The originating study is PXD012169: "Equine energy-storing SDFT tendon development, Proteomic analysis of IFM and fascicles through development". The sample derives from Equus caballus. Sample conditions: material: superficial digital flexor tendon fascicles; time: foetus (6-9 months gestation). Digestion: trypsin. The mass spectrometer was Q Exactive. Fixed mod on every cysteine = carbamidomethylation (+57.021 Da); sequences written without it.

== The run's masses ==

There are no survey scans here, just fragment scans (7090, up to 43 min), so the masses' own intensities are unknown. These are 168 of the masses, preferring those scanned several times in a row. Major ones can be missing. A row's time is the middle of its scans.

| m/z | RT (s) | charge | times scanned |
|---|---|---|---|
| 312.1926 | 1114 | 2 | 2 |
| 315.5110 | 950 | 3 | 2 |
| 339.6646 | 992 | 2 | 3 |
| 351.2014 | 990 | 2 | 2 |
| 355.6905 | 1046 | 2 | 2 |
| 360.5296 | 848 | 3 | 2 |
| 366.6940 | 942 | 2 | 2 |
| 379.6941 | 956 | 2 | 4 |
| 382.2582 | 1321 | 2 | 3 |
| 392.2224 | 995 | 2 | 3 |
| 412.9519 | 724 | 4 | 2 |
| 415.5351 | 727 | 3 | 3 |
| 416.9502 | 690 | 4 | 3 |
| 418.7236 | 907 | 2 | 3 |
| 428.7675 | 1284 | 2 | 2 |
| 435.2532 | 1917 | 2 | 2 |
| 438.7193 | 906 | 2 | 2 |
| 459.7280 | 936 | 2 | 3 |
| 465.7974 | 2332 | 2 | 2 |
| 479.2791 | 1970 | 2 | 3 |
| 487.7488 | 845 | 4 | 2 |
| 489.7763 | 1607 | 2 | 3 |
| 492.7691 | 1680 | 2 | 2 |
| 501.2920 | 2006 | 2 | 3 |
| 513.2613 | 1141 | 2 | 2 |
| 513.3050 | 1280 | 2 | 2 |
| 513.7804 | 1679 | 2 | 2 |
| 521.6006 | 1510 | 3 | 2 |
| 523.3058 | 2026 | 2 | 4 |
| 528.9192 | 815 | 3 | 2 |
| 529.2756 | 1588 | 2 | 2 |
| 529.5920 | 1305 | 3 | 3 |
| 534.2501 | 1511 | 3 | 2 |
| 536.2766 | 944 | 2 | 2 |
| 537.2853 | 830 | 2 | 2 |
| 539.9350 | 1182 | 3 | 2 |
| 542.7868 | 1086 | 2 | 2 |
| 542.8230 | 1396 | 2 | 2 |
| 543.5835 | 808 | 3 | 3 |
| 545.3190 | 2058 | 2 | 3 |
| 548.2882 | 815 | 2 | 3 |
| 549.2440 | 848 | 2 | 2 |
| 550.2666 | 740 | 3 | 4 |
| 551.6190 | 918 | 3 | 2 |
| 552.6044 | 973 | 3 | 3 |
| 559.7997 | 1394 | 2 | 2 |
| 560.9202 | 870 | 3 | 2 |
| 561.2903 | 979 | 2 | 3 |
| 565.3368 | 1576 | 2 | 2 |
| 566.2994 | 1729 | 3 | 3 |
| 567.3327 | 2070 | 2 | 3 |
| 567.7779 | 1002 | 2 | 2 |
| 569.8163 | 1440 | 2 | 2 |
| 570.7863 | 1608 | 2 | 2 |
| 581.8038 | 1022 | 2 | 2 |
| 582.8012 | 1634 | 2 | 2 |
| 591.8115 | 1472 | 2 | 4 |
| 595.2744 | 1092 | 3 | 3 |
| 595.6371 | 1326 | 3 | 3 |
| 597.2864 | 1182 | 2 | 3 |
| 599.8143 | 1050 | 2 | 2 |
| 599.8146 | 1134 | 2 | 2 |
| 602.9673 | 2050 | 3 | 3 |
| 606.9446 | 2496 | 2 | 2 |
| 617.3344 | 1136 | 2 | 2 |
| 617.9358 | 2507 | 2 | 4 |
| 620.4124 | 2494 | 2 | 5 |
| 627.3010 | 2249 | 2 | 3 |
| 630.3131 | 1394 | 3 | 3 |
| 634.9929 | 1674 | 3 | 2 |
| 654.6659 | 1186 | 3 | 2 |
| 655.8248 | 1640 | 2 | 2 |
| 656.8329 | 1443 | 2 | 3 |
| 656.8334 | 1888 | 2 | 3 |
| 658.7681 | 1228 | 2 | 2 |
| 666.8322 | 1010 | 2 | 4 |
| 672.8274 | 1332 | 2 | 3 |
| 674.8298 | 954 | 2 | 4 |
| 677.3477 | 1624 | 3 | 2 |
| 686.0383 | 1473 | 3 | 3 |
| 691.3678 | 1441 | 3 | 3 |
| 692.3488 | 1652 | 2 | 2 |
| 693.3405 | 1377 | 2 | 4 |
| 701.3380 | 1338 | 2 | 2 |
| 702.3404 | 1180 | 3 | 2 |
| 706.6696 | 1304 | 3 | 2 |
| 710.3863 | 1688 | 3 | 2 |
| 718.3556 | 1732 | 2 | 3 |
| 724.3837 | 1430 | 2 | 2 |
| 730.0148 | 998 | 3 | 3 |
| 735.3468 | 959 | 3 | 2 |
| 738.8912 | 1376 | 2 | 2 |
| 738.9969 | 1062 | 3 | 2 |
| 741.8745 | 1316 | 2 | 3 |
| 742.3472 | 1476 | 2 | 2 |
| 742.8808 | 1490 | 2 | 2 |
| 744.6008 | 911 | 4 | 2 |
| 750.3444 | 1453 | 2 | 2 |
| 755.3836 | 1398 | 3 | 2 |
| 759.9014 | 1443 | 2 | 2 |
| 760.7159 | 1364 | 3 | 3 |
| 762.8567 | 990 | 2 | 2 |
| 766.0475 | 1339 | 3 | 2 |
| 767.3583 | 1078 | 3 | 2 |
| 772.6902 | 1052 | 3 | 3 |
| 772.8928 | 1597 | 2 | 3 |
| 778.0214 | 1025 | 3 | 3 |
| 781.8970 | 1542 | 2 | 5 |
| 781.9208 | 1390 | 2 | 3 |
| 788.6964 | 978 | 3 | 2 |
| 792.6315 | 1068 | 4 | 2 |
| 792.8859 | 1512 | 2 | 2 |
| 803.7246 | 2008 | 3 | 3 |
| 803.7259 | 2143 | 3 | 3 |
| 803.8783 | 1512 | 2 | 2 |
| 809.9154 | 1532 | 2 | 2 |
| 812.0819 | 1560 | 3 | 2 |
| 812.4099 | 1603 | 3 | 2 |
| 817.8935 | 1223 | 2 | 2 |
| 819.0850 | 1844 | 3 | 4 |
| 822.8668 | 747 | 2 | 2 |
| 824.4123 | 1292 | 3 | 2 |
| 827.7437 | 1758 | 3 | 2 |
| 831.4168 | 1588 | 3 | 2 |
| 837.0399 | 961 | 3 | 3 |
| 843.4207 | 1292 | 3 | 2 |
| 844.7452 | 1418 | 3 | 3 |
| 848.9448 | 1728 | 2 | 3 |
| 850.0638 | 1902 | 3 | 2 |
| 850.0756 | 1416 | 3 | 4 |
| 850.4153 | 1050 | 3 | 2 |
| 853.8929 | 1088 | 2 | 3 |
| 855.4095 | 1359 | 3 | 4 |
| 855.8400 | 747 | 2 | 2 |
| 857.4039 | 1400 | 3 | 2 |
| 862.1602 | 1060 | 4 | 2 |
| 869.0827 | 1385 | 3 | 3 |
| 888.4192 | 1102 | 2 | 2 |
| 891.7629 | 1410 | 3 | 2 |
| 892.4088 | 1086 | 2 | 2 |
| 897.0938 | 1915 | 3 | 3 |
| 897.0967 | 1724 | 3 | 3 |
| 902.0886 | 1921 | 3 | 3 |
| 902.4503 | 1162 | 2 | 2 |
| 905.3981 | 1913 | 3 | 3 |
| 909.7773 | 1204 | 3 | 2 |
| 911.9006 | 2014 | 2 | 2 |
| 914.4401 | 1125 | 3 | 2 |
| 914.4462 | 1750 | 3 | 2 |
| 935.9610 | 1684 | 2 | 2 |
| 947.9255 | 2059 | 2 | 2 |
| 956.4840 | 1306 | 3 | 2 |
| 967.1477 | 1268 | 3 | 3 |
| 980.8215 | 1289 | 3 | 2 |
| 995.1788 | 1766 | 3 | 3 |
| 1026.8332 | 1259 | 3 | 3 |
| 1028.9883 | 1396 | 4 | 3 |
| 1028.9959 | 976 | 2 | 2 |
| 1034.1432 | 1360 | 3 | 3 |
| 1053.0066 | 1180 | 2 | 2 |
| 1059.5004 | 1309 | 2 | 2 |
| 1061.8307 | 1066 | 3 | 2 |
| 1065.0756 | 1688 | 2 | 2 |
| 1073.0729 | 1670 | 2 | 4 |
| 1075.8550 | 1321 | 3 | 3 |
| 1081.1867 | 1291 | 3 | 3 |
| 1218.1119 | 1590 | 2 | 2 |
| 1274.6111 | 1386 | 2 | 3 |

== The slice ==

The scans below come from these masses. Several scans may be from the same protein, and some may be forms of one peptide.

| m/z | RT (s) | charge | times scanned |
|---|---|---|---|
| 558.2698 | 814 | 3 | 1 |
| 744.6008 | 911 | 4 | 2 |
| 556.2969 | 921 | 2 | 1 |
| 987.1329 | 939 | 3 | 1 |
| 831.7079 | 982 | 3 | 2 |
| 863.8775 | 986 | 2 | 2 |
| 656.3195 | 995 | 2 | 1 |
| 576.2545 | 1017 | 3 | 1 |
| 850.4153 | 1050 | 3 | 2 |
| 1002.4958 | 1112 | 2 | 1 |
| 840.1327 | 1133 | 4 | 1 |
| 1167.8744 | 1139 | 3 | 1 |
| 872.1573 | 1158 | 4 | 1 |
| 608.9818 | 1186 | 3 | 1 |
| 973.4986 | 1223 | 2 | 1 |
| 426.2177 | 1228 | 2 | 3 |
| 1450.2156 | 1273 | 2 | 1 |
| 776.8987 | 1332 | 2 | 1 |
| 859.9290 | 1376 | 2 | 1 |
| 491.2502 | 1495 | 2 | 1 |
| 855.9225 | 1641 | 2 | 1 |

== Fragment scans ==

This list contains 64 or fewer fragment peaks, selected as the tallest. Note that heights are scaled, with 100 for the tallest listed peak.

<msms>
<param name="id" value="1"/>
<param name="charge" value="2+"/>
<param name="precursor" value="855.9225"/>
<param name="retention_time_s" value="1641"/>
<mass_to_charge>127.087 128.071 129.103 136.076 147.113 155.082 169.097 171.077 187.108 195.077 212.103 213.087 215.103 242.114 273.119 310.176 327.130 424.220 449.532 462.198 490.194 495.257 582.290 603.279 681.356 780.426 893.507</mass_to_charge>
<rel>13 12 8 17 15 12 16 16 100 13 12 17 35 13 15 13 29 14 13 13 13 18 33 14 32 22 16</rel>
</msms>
Assignment: DVNPDNYLVVSANYK - 0.99
Peak assignments:
* 129.103 = y1-H2O
* 136.076 = Imm-Y
* 147.113 = y1
* 187.108 = a2
* 212.103 = NP internal
* 213.087 = PD internal
* 215.103 = b2
* 273.119 = SAN internal
* 310.176 = y2
* 327.130 = NPD internal
* 424.220 = y3
* 490.194 = PDNY internal
* 495.257 = y4
* 582.290 = y5
* 603.279 = PDNYL internal
* 681.356 = y6
* 780.426 = y7
* 893.507 = y8

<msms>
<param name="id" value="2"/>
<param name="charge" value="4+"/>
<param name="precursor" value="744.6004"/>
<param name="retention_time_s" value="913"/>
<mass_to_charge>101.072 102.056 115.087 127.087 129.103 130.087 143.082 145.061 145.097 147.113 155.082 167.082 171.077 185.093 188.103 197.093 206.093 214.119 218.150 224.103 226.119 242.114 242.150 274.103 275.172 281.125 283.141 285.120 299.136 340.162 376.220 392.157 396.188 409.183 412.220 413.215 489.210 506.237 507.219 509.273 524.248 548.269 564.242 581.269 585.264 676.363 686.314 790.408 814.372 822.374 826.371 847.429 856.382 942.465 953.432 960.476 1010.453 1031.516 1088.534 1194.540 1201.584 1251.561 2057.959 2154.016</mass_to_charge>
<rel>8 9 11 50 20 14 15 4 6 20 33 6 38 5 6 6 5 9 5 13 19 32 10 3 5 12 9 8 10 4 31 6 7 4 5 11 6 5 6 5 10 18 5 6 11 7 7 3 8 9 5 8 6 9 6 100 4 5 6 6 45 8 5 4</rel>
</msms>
Assignment: GPSGPQGPSGP[Oxidation]P[Oxidation]GPKGNSGEP[Oxidation]GAP[Oxidation]GNKGDTGAK - 0.35; or GPSGPQGPSGPP[Oxidation]GP[Oxidation]KGNSGEP[Oxidation]GAP[Oxidation]GNKGDTGAK - 0.35
Peak assignments (best match):
* 101.072 = Imm-Q
* 102.056 = Imm-E
* 127.087 = a2
* 129.103 = y1-H2O
* 130.087 = y1-NH3
* 143.082 = GP[Oxidation]-CO internal
* 145.061 = SG internal
* 147.113 = y1
* 155.082 = b2
* 167.082 = PS-H2O internal
* 171.077 = GP[Oxidation] internal
* 185.093 = PS internal
* 214.119 = a3
* 218.150 = y2
* 224.103 = b3-H2O
* 226.119 = PQ internal
* 242.114 = b3
* 274.103 = SGE internal
* 275.172 = y3
* 281.125 = b4-H2O
* 283.141 = GPQ internal
* 285.120 = P[Oxidation]GN internal
* 299.136 = b4
* 340.162 = GPQG internal
* 376.220 = y4
* 396.188 = b5
* 413.215 = P[Oxidation]GNK internal
* 506.237 = b6-H2O
* 507.219 = b6-NH3
* 509.273 = P[Oxidation]P[Oxidation]GPK internal
* 524.248 = b6
* 548.269 = y6
* 564.242 = b7-NH3
* 581.269 = b7
* 585.264 = P[Oxidation]GNKGD internal
* 676.363 = y7
* 790.408 = y8
* 814.372 = b19-H2O++
* 822.374 = b10
* 847.429 = y9
* 942.465 = y10-H2O
* 960.476 = y10
* 1031.516 = y11
* 1088.534 = y12
* 1201.584 = y13
* 2154.016 = y23

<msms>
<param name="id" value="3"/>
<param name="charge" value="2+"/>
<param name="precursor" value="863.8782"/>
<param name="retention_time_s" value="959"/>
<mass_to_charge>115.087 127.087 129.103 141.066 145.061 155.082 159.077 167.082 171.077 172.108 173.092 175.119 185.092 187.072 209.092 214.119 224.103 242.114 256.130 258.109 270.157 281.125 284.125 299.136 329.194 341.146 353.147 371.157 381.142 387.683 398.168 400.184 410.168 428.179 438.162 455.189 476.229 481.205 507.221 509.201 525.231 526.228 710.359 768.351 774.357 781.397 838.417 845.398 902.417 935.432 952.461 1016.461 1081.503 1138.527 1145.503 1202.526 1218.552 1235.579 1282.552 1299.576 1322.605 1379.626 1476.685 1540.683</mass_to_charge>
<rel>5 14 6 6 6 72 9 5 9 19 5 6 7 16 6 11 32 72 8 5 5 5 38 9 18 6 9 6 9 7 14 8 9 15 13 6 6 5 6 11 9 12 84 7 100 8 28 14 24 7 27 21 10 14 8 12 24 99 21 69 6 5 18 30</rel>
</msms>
Assignment: GEPGSPGENGAP[Oxidation]GQM[Oxidation]GPR - 0.70
Peak assignments:
* 159.077 = a2
* 175.119 = y1
* 187.072 = b2
* 224.103 = PGS-H2O internal
* 242.114 = PGS internal
* 256.130 = a3
* 284.125 = b3
* 299.136 = P[Oxidation]GQ internal
* 329.194 = y3
* 341.146 = b4
* 371.157 = EPGS internal
* 398.168 = PGEN internal
* 400.184 = a5
* 410.168 = b5-H2O
* 428.179 = b5
* 455.189 = PGENG internal
* 476.229 = y4
* 507.221 = b6-H2O
* 525.231 = b6
* 526.228 = PGENGA internal
* 710.359 = y7-CH4SO
* 774.357 = y7
* 781.397 = y8-CH4SO
* 838.417 = y9-CH4SO
* 845.398 = y8
* 902.417 = y9
* 952.461 = y10-CH4SO
* 1016.461 = y10
* 1081.503 = y11-CH4SO
* 1138.527 = y12-CH4SO
* 1145.503 = y11
* 1202.526 = y12
* 1235.579 = y13-CH4SO
* 1282.552 = y13-NH3
* 1299.576 = y13
* 1322.605 = y14-CH4SO
* 1379.626 = y15-CH4SO
* 1476.685 = y16-CH4SO
* 1540.683 = y16

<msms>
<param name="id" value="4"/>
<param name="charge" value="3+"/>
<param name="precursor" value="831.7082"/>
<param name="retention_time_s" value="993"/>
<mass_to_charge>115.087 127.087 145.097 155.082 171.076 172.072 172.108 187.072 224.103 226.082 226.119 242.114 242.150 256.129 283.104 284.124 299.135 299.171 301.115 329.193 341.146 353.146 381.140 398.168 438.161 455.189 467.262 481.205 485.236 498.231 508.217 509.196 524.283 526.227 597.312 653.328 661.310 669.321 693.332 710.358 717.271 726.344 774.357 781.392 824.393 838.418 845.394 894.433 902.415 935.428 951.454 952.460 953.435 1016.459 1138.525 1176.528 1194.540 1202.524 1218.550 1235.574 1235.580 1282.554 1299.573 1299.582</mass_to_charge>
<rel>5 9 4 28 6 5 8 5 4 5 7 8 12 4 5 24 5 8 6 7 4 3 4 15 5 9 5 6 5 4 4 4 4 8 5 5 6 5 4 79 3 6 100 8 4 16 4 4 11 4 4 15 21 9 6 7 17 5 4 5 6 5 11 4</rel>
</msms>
Assignment: GDAGPAGP[Oxidation]KGEPGSPGENGAP[Oxidation]GQM[Oxidation]GPR - 0.70
Peak assignments:
* 127.087 = GP-CO internal
* 155.082 = GP internal
* 171.076 = GP[Oxidation] internal
* 172.072 = NG internal
* 187.072 = DA internal
* 226.082 = b3-H2O
* 226.119 = AGP internal
* 242.114 = AGP[Oxidation] internal
* 242.150 = P[Oxidation]K internal
* 283.104 = b4-H2O
* 284.124 = GEP internal
* 299.135 = P[Oxidation]GQ internal
* 299.171 = GP[Oxidation]K internal
* 301.115 = b4
* 329.193 = y3
* 341.146 = DAGP internal
* 398.168 = b5
* 455.189 = PGENG internal
* 467.262 = PAGP[Oxidation]K internal
* 498.231 = a7
* 508.217 = b7-H2O
* 524.283 = PAGP[Oxidation]KG internal
* 526.227 = b7
* 597.312 = y6-CH4SO
* 661.310 = y6
* 710.358 = y7-CH4SO
* 774.357 = y7
* 781.392 = y8-CH4SO
* 824.393 = b10
* 838.418 = y9-CH4SO
* 845.394 = y8
* 902.415 = y9
* 935.428 = b11-H2O
* 952.460 = y10-CH4SO
* 953.435 = b11
* 1016.459 = y10
* 1138.525 = y12-CH4SO
* 1176.528 = b14-H2O
* 1194.540 = b14
* 1202.524 = y12
* 1218.550 = y26++
* 1235.580 = y13-CH4SO
* 1282.554 = y13-NH3
* 1299.573 = y13

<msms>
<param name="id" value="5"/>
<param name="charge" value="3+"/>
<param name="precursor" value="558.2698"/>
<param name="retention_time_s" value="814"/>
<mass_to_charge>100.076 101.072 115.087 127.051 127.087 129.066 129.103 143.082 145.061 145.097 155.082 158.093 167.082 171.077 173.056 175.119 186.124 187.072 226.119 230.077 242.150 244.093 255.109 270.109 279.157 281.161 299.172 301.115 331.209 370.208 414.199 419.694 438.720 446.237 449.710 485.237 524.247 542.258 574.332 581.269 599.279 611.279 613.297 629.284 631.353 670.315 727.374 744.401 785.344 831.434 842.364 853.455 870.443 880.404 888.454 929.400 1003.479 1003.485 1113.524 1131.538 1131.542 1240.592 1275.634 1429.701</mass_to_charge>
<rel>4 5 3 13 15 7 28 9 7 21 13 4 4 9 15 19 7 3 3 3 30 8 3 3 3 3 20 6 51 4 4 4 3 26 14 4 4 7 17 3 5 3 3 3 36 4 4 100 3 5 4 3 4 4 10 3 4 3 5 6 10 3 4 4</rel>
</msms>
Assignment: GDAGP[Oxidation]KGADGSP[Oxidation]GKDGVR - 0.75
Peak assignments:
* 101.072 = AG-CO internal
* 129.066 = AG internal
* 143.082 = GP[Oxidation]-CO internal
* 145.061 = a2
* 158.093 = y1-NH3
* 171.077 = GP[Oxidation] internal
* 173.056 = b2
* 175.119 = y1
* 186.124 = KG internal
* 187.072 = DA internal
* 242.150 = P[Oxidation]K internal
* 244.093 = b3
* 279.157 = y5-NH3++
* 299.172 = GP[Oxidation]K internal
* 301.115 = b4
* 331.209 = y3
* 370.208 = AGP[Oxidation]K internal
* 414.199 = P[Oxidation]GKD internal
* 446.237 = y4
* 485.237 = P[Oxidation]KGAD internal
* 524.247 = b6-H2O
* 542.258 = b6
* 574.332 = y5
* 581.269 = b7-H2O
* 599.279 = b7
* 631.353 = y6
* 670.315 = b8
* 727.374 = y7-NH3
* 744.401 = y7
* 785.344 = b9
* 831.434 = y8
* 842.364 = b10
* 870.443 = y9-H2O
* 888.454 = y9
* 929.400 = b11
* 1003.479 = y10
* 1113.524 = y12-H2O
* 1131.538 = y12
* 1429.701 = y15

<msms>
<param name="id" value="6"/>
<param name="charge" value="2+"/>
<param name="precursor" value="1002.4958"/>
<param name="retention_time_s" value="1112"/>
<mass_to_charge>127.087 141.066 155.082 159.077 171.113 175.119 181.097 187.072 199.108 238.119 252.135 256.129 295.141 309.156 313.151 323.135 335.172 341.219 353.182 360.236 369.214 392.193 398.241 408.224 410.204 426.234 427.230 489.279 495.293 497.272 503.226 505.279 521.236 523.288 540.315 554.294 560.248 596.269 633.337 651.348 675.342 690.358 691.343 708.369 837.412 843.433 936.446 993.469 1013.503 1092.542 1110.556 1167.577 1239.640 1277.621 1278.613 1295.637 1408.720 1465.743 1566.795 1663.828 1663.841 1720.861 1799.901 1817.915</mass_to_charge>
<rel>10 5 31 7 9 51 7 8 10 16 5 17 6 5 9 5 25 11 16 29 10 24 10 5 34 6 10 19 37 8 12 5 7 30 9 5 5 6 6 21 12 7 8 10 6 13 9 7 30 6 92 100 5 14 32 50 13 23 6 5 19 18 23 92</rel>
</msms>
Assignment: GEPGPTGIQGPP[Oxidation]GPAGEEGKR - 0.75
Peak assignments:
* 127.087 = PG-CO internal
* 155.082 = PG internal
* 159.077 = a2
* 171.113 = GI internal
* 175.119 = y1
* 181.097 = PT-H2O internal
* 187.072 = b2
* 199.108 = PT internal
* 252.135 = PGP internal
* 256.129 = a3
* 313.151 = GPTG internal
* 323.135 = b4-H2O
* 353.182 = PGPT internal
* 360.236 = y3
* 369.214 = PTGI internal
* 410.204 = PGPTG internal
* 489.279 = y4
* 497.272 = PTGIQ internal
* 521.236 = b6-H2O
* 523.288 = PGPTGI internal
* 554.294 = PTGIQG internal
* 596.269 = b7
* 675.342 = y6
* 691.343 = b8-H2O
* 837.412 = b9
* 843.433 = y8
* 1013.503 = y10
* 1092.542 = y11-H2O
* 1110.556 = y11
* 1167.577 = y12
* 1277.621 = y13-H2O
* 1278.613 = y13-NH3
* 1295.637 = y13
* 1408.720 = y14
* 1465.743 = y15
* 1566.795 = y16
* 1663.841 = y17
* 1720.861 = y18
* 1799.901 = y19-H2O
* 1817.915 = y19

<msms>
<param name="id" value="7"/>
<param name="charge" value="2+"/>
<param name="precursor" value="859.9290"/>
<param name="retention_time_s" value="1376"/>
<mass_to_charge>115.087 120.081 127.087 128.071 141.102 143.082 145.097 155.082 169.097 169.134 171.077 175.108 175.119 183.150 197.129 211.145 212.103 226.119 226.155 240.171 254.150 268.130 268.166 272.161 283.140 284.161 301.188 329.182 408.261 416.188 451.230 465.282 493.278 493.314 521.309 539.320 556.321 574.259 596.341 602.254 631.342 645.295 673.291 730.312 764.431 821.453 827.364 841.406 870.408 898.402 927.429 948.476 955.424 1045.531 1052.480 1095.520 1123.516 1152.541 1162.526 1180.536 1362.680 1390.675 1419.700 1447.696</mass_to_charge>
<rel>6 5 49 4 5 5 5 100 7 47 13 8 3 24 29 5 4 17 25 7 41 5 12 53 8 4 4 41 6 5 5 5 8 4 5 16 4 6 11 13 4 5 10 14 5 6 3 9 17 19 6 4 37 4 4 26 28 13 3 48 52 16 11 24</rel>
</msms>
Assignment: SGDRGEAGPAGPAGPIGPVG - 0.99
Peak assignments:
* 175.108 = y2
* 226.119 = AGP internal
* 254.150 = y3-H2O
* 268.166 = GPI internal
* 272.161 = y3
* 283.140 = GPAG internal
* 329.182 = y4
* 416.188 = b4
* 451.230 = PAGPAG internal
* 493.278 = PAGPIG internal
* 539.320 = y6
* 574.259 = a6
* 596.341 = y7
* 602.254 = b6
* 645.295 = a7
* 673.291 = b7
* 730.312 = b8
* 764.431 = y9
* 821.453 = y10
* 827.364 = b9
* 870.408 = a10
* 898.402 = b10
* 927.429 = a11
* 955.424 = b11
* 1052.480 = b12
* 1095.520 = a13
* 1123.516 = b13
* 1152.541 = a14
* 1162.526 = b14-H2O
* 1180.536 = b14
* 1362.680 = a16
* 1390.675 = b16
* 1419.700 = a17
* 1447.696 = b17

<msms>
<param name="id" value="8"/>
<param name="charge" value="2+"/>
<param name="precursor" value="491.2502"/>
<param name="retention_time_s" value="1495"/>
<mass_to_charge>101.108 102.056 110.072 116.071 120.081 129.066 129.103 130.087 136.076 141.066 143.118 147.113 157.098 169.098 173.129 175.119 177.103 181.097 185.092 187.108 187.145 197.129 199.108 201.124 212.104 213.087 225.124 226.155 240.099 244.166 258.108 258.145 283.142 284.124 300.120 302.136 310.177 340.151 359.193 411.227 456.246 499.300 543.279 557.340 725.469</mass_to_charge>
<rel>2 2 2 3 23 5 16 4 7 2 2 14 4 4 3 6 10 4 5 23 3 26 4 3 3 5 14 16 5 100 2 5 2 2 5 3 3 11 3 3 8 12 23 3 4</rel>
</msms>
Assignment: [Gln->pyro-Glu]-QLDVSPDPK - 0.99
Peak assignments:
* 101.108 = Imm-K
* 129.103 = y1-H2O
* 130.087 = y1-NH3
* 147.113 = y1
* 157.098 = SP-CO internal
* 169.098 = VS-H2O internal
* 185.092 = SP internal
* 187.108 = VS internal
* 197.129 = a2
* 213.087 = PD internal
* 225.124 = b2
* 226.155 = y2-H2O
* 244.166 = y2
* 284.124 = DVS-H2O internal
* 300.120 = SPD internal
* 302.136 = DVS internal
* 340.151 = b3
* 359.193 = y3
* 456.246 = y4
* 543.279 = y5

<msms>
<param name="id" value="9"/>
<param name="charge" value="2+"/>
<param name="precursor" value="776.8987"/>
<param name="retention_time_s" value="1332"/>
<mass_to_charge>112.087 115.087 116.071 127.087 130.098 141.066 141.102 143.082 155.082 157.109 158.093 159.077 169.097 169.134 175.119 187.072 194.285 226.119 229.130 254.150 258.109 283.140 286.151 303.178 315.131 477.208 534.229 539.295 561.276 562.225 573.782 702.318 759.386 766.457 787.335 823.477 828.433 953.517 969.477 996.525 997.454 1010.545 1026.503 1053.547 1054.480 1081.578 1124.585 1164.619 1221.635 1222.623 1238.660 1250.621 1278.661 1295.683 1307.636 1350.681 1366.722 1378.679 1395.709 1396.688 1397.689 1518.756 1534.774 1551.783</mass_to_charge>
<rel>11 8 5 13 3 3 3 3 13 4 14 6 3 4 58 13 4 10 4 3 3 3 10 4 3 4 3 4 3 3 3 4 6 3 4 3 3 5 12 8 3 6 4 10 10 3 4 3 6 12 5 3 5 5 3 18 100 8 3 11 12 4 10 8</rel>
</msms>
Assignment: not identified

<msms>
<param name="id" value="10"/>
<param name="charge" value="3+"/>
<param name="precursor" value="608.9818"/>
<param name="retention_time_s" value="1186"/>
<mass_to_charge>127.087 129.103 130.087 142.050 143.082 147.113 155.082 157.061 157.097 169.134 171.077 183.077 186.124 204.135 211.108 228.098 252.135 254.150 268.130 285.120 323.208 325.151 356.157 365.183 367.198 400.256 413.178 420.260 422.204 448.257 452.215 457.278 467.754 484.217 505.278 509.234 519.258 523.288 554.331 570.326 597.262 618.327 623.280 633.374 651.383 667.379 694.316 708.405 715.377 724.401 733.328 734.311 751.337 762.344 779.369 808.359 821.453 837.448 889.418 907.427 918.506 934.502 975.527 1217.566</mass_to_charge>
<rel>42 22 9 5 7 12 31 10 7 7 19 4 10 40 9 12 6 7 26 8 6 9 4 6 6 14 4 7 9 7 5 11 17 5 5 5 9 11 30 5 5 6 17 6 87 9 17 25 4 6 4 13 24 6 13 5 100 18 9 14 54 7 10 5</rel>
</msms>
Assignment: VGPP[Oxidation]GPSGNAGPP[Oxidation]GPPGPVGK - 0.70
Peak assignments:
* 127.087 = GP-CO internal
* 129.103 = a2
* 130.087 = y1-NH3
* 143.082 = P[Oxidation]G-CO internal
* 147.113 = y1
* 155.082 = GP internal
* 157.097 = b2
* 171.077 = P[Oxidation]G internal
* 186.124 = y2-H2O
* 204.135 = y2
* 211.108 = PP[Oxidation] internal
* 252.135 = GPP internal
* 254.150 = b3
* 268.130 = GPP[Oxidation] internal
* 325.151 = GPP[Oxidation]G internal
* 356.157 = PSGN internal
* 365.183 = PP[Oxidation]GP internal
* 367.198 = b4
* 400.256 = y4
* 422.204 = P[Oxidation]GPPG internal
* 448.257 = PPGPV internal
* 452.215 = PP[Oxidation]GPS internal
* 457.278 = y5
* 484.217 = PSGNAG internal
* 505.278 = PPGPVG internal
* 509.234 = PP[Oxidation]GPSG internal
* 519.258 = PP[Oxidation]GPPG internal
* 554.331 = y6
* 651.383 = y7
* 708.405 = y8
* 762.344 = b9-NH3
* 779.369 = b9
* 821.453 = y9
* 889.418 = b11-H2O
* 907.427 = b11
* 918.506 = y10
* 975.527 = y11

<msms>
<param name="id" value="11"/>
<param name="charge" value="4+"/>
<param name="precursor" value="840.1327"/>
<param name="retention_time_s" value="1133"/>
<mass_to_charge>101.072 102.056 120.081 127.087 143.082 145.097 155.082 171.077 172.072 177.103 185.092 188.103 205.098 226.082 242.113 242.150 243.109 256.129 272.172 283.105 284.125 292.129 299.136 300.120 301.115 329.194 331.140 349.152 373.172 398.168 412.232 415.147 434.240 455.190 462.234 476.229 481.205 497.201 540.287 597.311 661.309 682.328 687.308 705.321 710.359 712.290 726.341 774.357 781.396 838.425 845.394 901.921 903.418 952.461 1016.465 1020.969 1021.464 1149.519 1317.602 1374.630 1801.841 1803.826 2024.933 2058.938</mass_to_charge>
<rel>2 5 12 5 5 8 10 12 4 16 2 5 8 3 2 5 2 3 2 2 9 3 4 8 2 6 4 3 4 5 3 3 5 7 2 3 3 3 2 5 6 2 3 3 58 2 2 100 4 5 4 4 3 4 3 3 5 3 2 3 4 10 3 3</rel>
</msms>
Assignment: unassigned

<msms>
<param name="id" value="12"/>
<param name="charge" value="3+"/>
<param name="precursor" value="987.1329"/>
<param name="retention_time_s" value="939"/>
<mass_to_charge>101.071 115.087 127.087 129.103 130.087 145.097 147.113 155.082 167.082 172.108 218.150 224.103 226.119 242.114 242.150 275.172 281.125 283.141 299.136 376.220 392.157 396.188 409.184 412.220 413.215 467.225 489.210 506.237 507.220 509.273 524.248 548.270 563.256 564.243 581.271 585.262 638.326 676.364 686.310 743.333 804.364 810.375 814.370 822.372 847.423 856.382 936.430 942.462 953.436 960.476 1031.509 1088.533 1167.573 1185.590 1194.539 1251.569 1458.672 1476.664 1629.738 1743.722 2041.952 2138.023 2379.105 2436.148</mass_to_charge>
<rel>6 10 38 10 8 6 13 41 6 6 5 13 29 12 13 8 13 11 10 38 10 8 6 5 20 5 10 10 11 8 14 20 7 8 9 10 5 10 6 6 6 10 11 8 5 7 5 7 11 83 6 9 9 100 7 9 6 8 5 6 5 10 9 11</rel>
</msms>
Assignment: GPSGPQGPSGP[Oxidation]P[Oxidation]GPKGNSGEPGAP[Oxidation]GNKGDTGAK - 0.35; or GPSGPQGPSGPP[Oxidation]GP[Oxidation]KGNSGEPGAP[Oxidation]GNKGDTGAK - 0.35
Peak assignments (best match):
* 101.071 = Imm-Q
* 127.087 = a2
* 129.103 = y1-H2O
* 130.087 = y1-NH3
* 147.113 = y1
* 155.082 = b2
* 218.150 = y2
* 224.103 = b3-H2O
* 226.119 = PQ internal
* 242.114 = b3
* 275.172 = y3
* 281.125 = b4-H2O
* 283.141 = GPQ internal
* 299.136 = b4
* 376.220 = y4
* 396.188 = b5
* 413.215 = P[Oxidation]GNK internal
* 467.225 = PSGPQ internal
* 506.237 = b6-H2O
* 507.220 = b6-NH3
* 509.273 = P[Oxidation]P[Oxidation]GPK internal
* 524.248 = b6
* 548.270 = y6
* 563.256 = b7-H2O
* 564.243 = b7-NH3
* 581.271 = b7
* 585.262 = P[Oxidation]GNKGD internal
* 676.364 = y7
* 804.364 = b10-H2O
* 814.370 = b19-H2O++
* 822.372 = b10
* 847.423 = y9
* 936.430 = b21++
* 942.462 = y10-H2O
* 960.476 = y10
* 1031.509 = y11
* 1088.533 = y12
* 1167.573 = y13-H2O
* 1185.590 = y13
* 1458.672 = y16
* 1629.738 = y18
* 2138.023 = y23
* 2379.105 = y26
* 2436.148 = y27

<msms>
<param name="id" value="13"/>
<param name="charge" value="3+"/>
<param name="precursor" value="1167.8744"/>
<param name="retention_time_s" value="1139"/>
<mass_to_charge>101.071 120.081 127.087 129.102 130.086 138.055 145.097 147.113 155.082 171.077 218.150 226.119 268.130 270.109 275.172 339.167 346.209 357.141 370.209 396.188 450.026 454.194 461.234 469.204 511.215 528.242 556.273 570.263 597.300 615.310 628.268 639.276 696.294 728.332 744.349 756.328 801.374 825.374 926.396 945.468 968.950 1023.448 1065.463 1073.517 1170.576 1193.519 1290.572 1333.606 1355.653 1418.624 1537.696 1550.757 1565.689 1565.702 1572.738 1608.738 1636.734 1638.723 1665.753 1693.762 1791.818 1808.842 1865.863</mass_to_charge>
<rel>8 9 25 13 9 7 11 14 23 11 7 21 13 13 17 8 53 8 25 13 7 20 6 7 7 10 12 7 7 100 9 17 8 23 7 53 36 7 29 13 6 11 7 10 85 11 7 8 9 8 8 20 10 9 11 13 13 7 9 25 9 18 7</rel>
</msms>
Assignment: no peptide assigned

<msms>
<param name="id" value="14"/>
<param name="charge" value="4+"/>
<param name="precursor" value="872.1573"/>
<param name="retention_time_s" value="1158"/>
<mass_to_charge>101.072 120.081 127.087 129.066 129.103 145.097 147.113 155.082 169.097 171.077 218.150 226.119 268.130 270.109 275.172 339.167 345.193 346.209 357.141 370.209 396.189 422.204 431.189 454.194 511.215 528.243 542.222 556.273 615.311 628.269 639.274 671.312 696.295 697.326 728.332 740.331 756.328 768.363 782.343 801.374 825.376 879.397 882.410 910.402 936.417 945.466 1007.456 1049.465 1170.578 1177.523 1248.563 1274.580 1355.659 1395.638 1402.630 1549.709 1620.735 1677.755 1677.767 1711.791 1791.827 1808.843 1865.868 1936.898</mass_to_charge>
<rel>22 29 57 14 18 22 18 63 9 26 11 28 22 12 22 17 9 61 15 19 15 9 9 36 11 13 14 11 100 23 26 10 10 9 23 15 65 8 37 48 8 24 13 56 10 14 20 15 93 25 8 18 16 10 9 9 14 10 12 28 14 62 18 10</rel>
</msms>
Assignment: GAP[Oxidation]GDRGEPGPP[Oxidation]GPAGFAGPP[Oxidation]GADGQP[Oxidation]GAKGEPGDAGAK - 0.45; or GAPGDRGEP[Oxidation]GPP[Oxidation]GPAGFAGPP[Oxidation]GADGQP[Oxidation]GAKGEPGDAGAK - 0.15
Peak assignments (best match):
* 101.072 = a2
* 120.081 = Imm-F
* 127.087 = PG-CO internal
* 129.066 = b2
* 129.103 = y1-H2O
* 147.113 = y1
* 155.082 = PG internal
* 169.097 = PA internal
* 171.077 = P[Oxidation]G internal
* 218.150 = y2
* 226.119 = GPA internal
* 268.130 = GPP[Oxidation] internal
* 270.109 = PGD internal
* 275.172 = y3
* 339.167 = P[Oxidation]GPA internal
* 346.209 = y4
* 357.141 = AP[Oxidation]GD internal
* 370.209 = P[Oxidation]GAK internal
* 396.189 = P[Oxidation]GPAG internal
* 422.204 = PGPP[Oxidation]G internal
* 454.194 = PP[Oxidation]GAD internal
* 511.215 = PP[Oxidation]GADG internal
* 542.222 = P[Oxidation]GADGQ internal
* 556.273 = P[Oxidation]GAKGE internal
* 615.311 = y7
* 628.269 = P[Oxidation]GDRGE internal
* 728.332 = a8
* 756.328 = b8
* 801.374 = y9
* 879.397 = b20-NH3++
* 882.410 = a10
* 910.402 = b10
* 1007.456 = b11
* 1170.578 = y13
* 1177.523 = b13
* 1274.580 = b14
* 1355.659 = y15
* 1402.630 = b16
* 1549.709 = b17
* 1620.735 = b18
* 1677.767 = b19
* 1711.791 = y19
* 1791.827 = y20-NH3
* 1808.843 = y20
* 1865.868 = y21
* 1936.898 = y22

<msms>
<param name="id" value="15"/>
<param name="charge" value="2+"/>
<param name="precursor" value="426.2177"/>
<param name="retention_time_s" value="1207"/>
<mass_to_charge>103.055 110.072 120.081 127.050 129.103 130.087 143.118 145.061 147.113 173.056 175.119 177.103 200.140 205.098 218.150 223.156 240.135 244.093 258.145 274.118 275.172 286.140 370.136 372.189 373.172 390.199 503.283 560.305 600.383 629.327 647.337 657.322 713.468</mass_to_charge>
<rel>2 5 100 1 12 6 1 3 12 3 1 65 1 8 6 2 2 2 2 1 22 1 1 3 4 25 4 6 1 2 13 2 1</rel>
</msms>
Assignment: GFSGLDGAK - 0.99
Peak assignments:
* 120.081 = Imm-F
* 127.050 = SG-H2O internal
* 129.103 = y1-H2O
* 130.087 = y1-NH3
* 145.061 = SG internal
* 147.113 = y1
* 173.056 = DG internal
* 177.103 = a2
* 200.140 = y2-H2O
* 205.098 = b2
* 218.150 = y2
* 244.093 = DGA internal
* 258.145 = y3-NH3
* 274.118 = b3-H2O
* 275.172 = y3
* 286.140 = GLD internal
* 372.189 = y4-H2O
* 373.172 = y4-NH3
* 390.199 = y4
* 503.283 = y5
* 560.305 = y6
* 629.327 = y7-H2O
* 647.337 = y7

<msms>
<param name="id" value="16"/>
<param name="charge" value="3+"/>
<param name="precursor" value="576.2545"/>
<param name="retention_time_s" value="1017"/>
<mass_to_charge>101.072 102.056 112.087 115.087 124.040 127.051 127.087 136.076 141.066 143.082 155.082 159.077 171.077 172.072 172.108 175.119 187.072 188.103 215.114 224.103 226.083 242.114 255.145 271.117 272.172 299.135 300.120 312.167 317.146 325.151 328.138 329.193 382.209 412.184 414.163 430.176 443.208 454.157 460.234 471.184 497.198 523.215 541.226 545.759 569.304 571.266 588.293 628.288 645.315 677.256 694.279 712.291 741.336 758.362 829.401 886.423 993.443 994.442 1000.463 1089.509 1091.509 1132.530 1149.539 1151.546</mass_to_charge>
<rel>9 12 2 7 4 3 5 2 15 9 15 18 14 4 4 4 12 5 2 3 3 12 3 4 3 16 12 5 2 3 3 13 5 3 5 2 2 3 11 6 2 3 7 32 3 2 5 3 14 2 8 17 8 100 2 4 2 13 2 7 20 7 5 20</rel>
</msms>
Assignment: GEP[Oxidation]GSPGENGAP[Oxidation]GQMGPR - 0.65; or GEPGSP[Oxidation]GENGAP[Oxidation]GQMGPR - 0.10
Peak assignments (best match):
* 101.072 = Imm-Q
* 102.056 = Imm-E
* 112.087 = Imm-R-NH3
* 127.087 = PG-CO internal
* 143.082 = P[Oxidation]G-CO internal
* 155.082 = PG internal
* 159.077 = a2
* 171.077 = P[Oxidation]G internal
* 172.072 = NG internal
* 175.119 = y1
* 187.072 = b2
* 224.103 = GSP-H2O internal
* 242.114 = GSP internal
* 255.145 = y2-NH3
* 272.172 = y2
* 299.135 = P[Oxidation]GQ internal
* 300.120 = b3
* 312.167 = y3-NH3
* 329.193 = y3
* 412.184 = P[Oxidation]GSPG internal
* 430.176 = P[Oxidation]GQM internal
* 443.208 = y4-NH3
* 460.234 = y4
* 523.215 = b6-H2O
* 541.226 = b6
* 571.266 = y5-NH3
* 588.293 = y5
* 628.288 = y6-NH3
* 645.315 = y6
* 741.336 = y7-NH3
* 758.362 = y7
* 829.401 = y8
* 886.423 = y9
* 1000.463 = y10

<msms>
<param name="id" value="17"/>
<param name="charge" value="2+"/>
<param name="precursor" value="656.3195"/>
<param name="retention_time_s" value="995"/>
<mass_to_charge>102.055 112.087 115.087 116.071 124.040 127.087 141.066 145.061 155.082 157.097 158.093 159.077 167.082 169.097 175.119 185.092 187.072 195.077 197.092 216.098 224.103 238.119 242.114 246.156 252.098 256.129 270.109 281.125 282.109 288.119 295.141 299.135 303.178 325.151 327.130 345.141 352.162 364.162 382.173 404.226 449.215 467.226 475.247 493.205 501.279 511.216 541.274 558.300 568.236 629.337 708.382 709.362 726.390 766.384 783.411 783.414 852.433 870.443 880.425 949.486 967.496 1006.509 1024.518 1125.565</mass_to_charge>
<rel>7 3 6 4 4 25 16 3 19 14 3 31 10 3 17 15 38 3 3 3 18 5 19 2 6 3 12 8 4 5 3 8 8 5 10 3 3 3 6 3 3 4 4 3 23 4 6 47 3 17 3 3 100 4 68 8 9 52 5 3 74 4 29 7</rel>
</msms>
Assignment: GETGPSGPAGPTGAR - 0.99
Peak assignments:
* 102.055 = Imm-E
* 112.087 = Imm-R-NH3
* 127.087 = GP-CO internal
* 145.061 = SG internal
* 155.082 = GP internal
* 157.097 = PS-CO internal
* 158.093 = y1-NH3
* 159.077 = a2
* 167.082 = PS-H2O internal
* 169.097 = PA internal
* 175.119 = y1
* 185.092 = PS internal
* 187.072 = b2
* 224.103 = GPS-H2O internal
* 238.119 = TGP-H2O internal
* 242.114 = GPS internal
* 246.156 = y2
* 256.129 = TGP internal
* 270.109 = b3-H2O
* 288.119 = b3
* 299.135 = GPSG internal
* 303.178 = y3
* 327.130 = b4-H2O
* 345.141 = b4
* 404.226 = y4
* 467.226 = PSGPAG internal
* 475.247 = y11-H2O++
* 501.279 = y5
* 511.216 = b6-H2O
* 541.274 = y6-NH3
* 558.300 = y6
* 568.236 = b7-H2O
* 629.337 = y7
* 708.382 = y8-H2O
* 709.362 = y8-NH3
* 726.390 = y8
* 766.384 = y9-NH3
* 783.411 = y9
* 852.433 = y10-H2O
* 870.443 = y10
* 949.486 = y11-H2O
* 967.496 = y11
* 1006.509 = y12-H2O
* 1024.518 = y12
* 1125.565 = y13

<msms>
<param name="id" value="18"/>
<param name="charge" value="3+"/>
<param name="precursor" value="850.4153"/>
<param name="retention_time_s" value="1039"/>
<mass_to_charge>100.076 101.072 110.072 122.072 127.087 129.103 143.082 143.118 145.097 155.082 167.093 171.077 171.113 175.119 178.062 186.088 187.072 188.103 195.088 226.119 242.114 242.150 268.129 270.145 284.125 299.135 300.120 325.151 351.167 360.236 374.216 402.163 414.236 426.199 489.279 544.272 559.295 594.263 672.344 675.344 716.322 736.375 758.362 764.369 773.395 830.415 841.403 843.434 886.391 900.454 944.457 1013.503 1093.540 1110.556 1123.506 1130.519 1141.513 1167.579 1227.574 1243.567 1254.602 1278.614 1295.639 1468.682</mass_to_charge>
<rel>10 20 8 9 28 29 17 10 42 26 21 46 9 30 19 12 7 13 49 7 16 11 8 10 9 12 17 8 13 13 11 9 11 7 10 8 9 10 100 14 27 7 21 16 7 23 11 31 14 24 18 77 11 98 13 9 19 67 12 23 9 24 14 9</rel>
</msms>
Assignment: GDTGAKGEP[Oxidation]GPTGIQGPP[Oxidation]GPAGEEGKR - 0.70
Peak assignments:
* 101.072 = Imm-Q
* 175.119 = y1
* 226.119 = GPA internal
* 268.129 = P[Oxidation]GP internal
* 300.120 = GEP[Oxidation] internal
* 325.151 = GPP[Oxidation]G internal
* 360.236 = y3
* 402.163 = b5
* 426.199 = P[Oxidation]GPTG internal
* 489.279 = y4
* 675.344 = y6
* 716.322 = b8
* 843.434 = y8
* 886.391 = b10
* 900.454 = y9
* 1013.503 = y10
* 1093.540 = y11-NH3
* 1110.556 = y11
* 1123.506 = b13-H2O
* 1141.513 = b13
* 1167.579 = y12
* 1254.602 = b14
* 1278.614 = y13-NH3
* 1295.639 = y13

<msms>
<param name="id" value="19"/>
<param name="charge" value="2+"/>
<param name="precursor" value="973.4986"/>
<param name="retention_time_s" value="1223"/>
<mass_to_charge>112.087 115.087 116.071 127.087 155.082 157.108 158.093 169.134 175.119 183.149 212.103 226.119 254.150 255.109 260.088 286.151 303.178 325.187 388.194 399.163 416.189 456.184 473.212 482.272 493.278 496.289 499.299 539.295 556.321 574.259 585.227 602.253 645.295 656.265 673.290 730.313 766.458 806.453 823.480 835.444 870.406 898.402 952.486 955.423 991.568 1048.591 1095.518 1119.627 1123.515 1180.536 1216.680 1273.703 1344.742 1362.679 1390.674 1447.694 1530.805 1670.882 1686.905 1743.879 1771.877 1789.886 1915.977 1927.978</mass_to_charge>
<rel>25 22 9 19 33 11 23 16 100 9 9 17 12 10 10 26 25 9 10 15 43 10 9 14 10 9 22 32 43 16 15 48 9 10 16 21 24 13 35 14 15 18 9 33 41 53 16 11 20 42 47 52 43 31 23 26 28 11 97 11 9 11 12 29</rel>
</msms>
Compared with scan 7, this peptide measures about 227.14 Da heavier. Recurring here: that scan's b7, b8, b10, b11, b13, b14, b16 and b17. Shifted by that mass: scan 7's y3 to 499.299 (y5 here), y4 to 556.321 (y6 here), y6 to 766.458 (y8 here), y7 to 823.480 (y9 here), y9 to 991.568 (y11 here).
Assignment: SGDRGEAGPAGPAGPIGPVGAR - 0.99
Peak assignments:
* 112.087 = Imm-R-NH3
* 127.087 = GP-CO internal
* 155.082 = GP internal
* 157.108 = y1-H2O
* 158.093 = y1-NH3
* 175.119 = y1
* 226.119 = AGP internal
* 254.150 = GPV internal
* 260.088 = b3
* 286.151 = y3-NH3
* 303.178 = y3
* 325.187 = GPIG internal
* 388.194 = a4
* 399.163 = b4-NH3
* 416.189 = b4
* 456.184 = b5-NH3
* 473.212 = b5
* 482.272 = y5-NH3
* 493.278 = PAGPIG internal
* 496.289 = y11++
* 499.299 = y5
* 539.295 = y6-NH3
* 556.321 = y6
* 574.259 = a6
* 585.227 = b6-NH3
* 602.253 = b6
* 645.295 = a7
* 656.265 = b7-NH3
* 673.290 = b7
* 730.313 = b8
* 766.458 = y8
* 806.453 = y9-NH3
* 823.480 = y9
* 835.444 = y19-NH3++
* 870.406 = a10
* 898.402 = b10
* 955.423 = b11
* 991.568 = y11
* 1048.591 = y12
* 1095.518 = a13
* 1119.627 = y13
* 1123.515 = b13
* 1180.536 = b14
* 1216.680 = y14
* 1273.703 = y15
* 1344.742 = y16
* 1362.679 = a16
* 1390.674 = b16
* 1447.694 = b17
* 1530.805 = y18
* 1686.905 = y19
* 1743.879 = a21
* 1771.877 = b21

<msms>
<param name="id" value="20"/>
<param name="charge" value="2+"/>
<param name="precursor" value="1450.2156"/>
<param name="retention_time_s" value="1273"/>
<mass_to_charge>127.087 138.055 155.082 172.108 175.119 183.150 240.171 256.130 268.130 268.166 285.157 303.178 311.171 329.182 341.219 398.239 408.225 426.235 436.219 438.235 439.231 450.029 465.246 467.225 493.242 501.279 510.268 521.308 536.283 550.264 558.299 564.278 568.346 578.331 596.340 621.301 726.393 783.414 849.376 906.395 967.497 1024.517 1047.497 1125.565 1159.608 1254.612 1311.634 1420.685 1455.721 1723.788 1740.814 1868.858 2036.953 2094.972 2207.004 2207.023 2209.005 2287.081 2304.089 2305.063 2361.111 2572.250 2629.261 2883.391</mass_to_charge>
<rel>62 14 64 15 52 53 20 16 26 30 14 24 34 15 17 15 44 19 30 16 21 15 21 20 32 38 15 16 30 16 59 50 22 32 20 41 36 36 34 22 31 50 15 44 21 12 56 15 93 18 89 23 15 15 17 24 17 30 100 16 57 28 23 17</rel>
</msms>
Assignment: none found

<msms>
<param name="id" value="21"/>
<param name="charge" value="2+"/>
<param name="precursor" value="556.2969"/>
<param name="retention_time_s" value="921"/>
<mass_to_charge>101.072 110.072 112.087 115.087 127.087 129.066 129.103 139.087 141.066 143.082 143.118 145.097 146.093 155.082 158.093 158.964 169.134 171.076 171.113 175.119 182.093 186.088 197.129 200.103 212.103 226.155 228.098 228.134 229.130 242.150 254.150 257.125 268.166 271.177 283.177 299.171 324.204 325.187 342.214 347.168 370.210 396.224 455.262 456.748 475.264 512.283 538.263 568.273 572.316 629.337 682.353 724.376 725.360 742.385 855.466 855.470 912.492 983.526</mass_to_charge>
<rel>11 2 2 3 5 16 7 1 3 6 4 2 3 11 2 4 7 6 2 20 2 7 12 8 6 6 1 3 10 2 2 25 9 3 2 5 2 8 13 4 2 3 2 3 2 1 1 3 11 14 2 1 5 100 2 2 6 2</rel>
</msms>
Assignment: GAAGLP[Oxidation]GPKGDR - 0.90
Peak assignments:
* 101.072 = a2
* 112.087 = Imm-R-NH3
* 115.087 = AA-CO internal
* 127.087 = GP-CO internal
* 129.066 = b2
* 143.082 = AA internal
* 143.118 = GL-CO internal
* 155.082 = GP internal
* 158.093 = y1-NH3
* 171.076 = P[Oxidation]G internal
* 171.113 = GL internal
* 175.119 = y1
* 182.093 = b3-H2O
* 200.103 = b3
* 226.155 = PK internal
* 229.130 = a4
* 242.150 = AGL internal
* 257.125 = b4
* 283.177 = GPK internal
* 342.214 = a5
* 347.168 = y3
* 370.210 = b5
* 396.224 = P[Oxidation]GPK internal
* 456.748 = y9++
* 475.264 = y4
* 568.273 = P[Oxidation]GPKGD internal
* 572.316 = y5
* 629.337 = y6
* 724.376 = y7-H2O
* 725.360 = y7-NH3
* 742.385 = y7
* 855.470 = y8
* 912.492 = y9
* 983.526 = y10

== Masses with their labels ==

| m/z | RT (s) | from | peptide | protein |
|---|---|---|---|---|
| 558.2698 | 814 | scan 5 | GDAGP[Oxidation]KGADGSP[Oxidation]GKDGVR (uncertain) | COL1A1, if the peptide is right |
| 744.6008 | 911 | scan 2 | GPSGPQGPSGP[Oxidation]P[Oxidation]GPKGNSGEP[Oxidation]GAP[Oxidation]GNKGDTGAK (only a guess) | COL1A1, if the peptide is right |
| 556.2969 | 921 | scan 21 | GAAGLP[Oxidation]GPKGDR | COL1A1 |
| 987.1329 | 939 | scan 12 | GPSGPQGPSGP[Oxidation]P[Oxidation]GPKGNSGEPGAP[Oxidation]GNKGDTGAK (only a guess) | COL1A1, if the peptide is right |
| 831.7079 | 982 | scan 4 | GDAGPAGP[Oxidation]KGEPGSPGENGAP[Oxidation]GQM[Oxidation]GPR (uncertain) | COL1A1, if the peptide is right |
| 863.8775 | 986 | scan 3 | GEPGSPGENGAP[Oxidation]GQM[Oxidation]GPR (uncertain) | COL1A1, if the peptide is right |
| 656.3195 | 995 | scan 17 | GETGPSGPAGPTGAR | COL1A1 |
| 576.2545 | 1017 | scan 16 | GEP[Oxidation]GSPGENGAP[Oxidation]GQMGPR (uncertain) | COL1A1, if the peptide is right |
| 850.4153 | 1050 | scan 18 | GDTGAKGEP[Oxidation]GPTGIQGPP[Oxidation]GPAGEEGKR (uncertain) | COL1A1, if the peptide is right |
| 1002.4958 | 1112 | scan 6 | GEPGPTGIQGPP[Oxidation]GPAGEEGKR (uncertain) | COL1A1, if the peptide is right |
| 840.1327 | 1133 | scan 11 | unknown | - |
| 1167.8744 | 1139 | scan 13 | unknown | - |
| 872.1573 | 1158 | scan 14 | GAP[Oxidation]GDRGEPGPP[Oxidation]GPAGFAGPP[Oxidation]GADGQP[Oxidation]GAKGEPGDAGAK (only a guess) | COL1A1, if the peptide is right |
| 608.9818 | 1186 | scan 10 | VGPP[Oxidation]GPSGNAGPP[Oxidation]GPPGPVGK (uncertain) | COL1A1, if the peptide is right |
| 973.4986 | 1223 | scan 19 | SGDRGEAGPAGPAGPIGPVGAR | COL1A1 |
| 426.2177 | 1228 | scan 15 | GFSGLDGAK | COL1A1 |
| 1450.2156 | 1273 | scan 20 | unknown | - |
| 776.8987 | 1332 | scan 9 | unknown | - |
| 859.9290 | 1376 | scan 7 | SGDRGEAGPAGPAGPIGPVG | COL1A1 |
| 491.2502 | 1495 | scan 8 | [Gln->pyro-Glu]-QLDVSPDPK | COL6A3 |
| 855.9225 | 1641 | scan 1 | DVNPDNYLVVSANYK | GAS2 |

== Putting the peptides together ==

- Scans 7, 15, 17, 19 and 21: 5 peptides of Collagen type I alpha 1 chain (COL1A1, A0A9L0RB71). These scans cover residues 260-268, 725-736, 773-787 and 1054-1075 of its 1455 residues. Scans 2, 3, 4, 5, 6, 10, 12, 14, 16 and 18 may belong here too.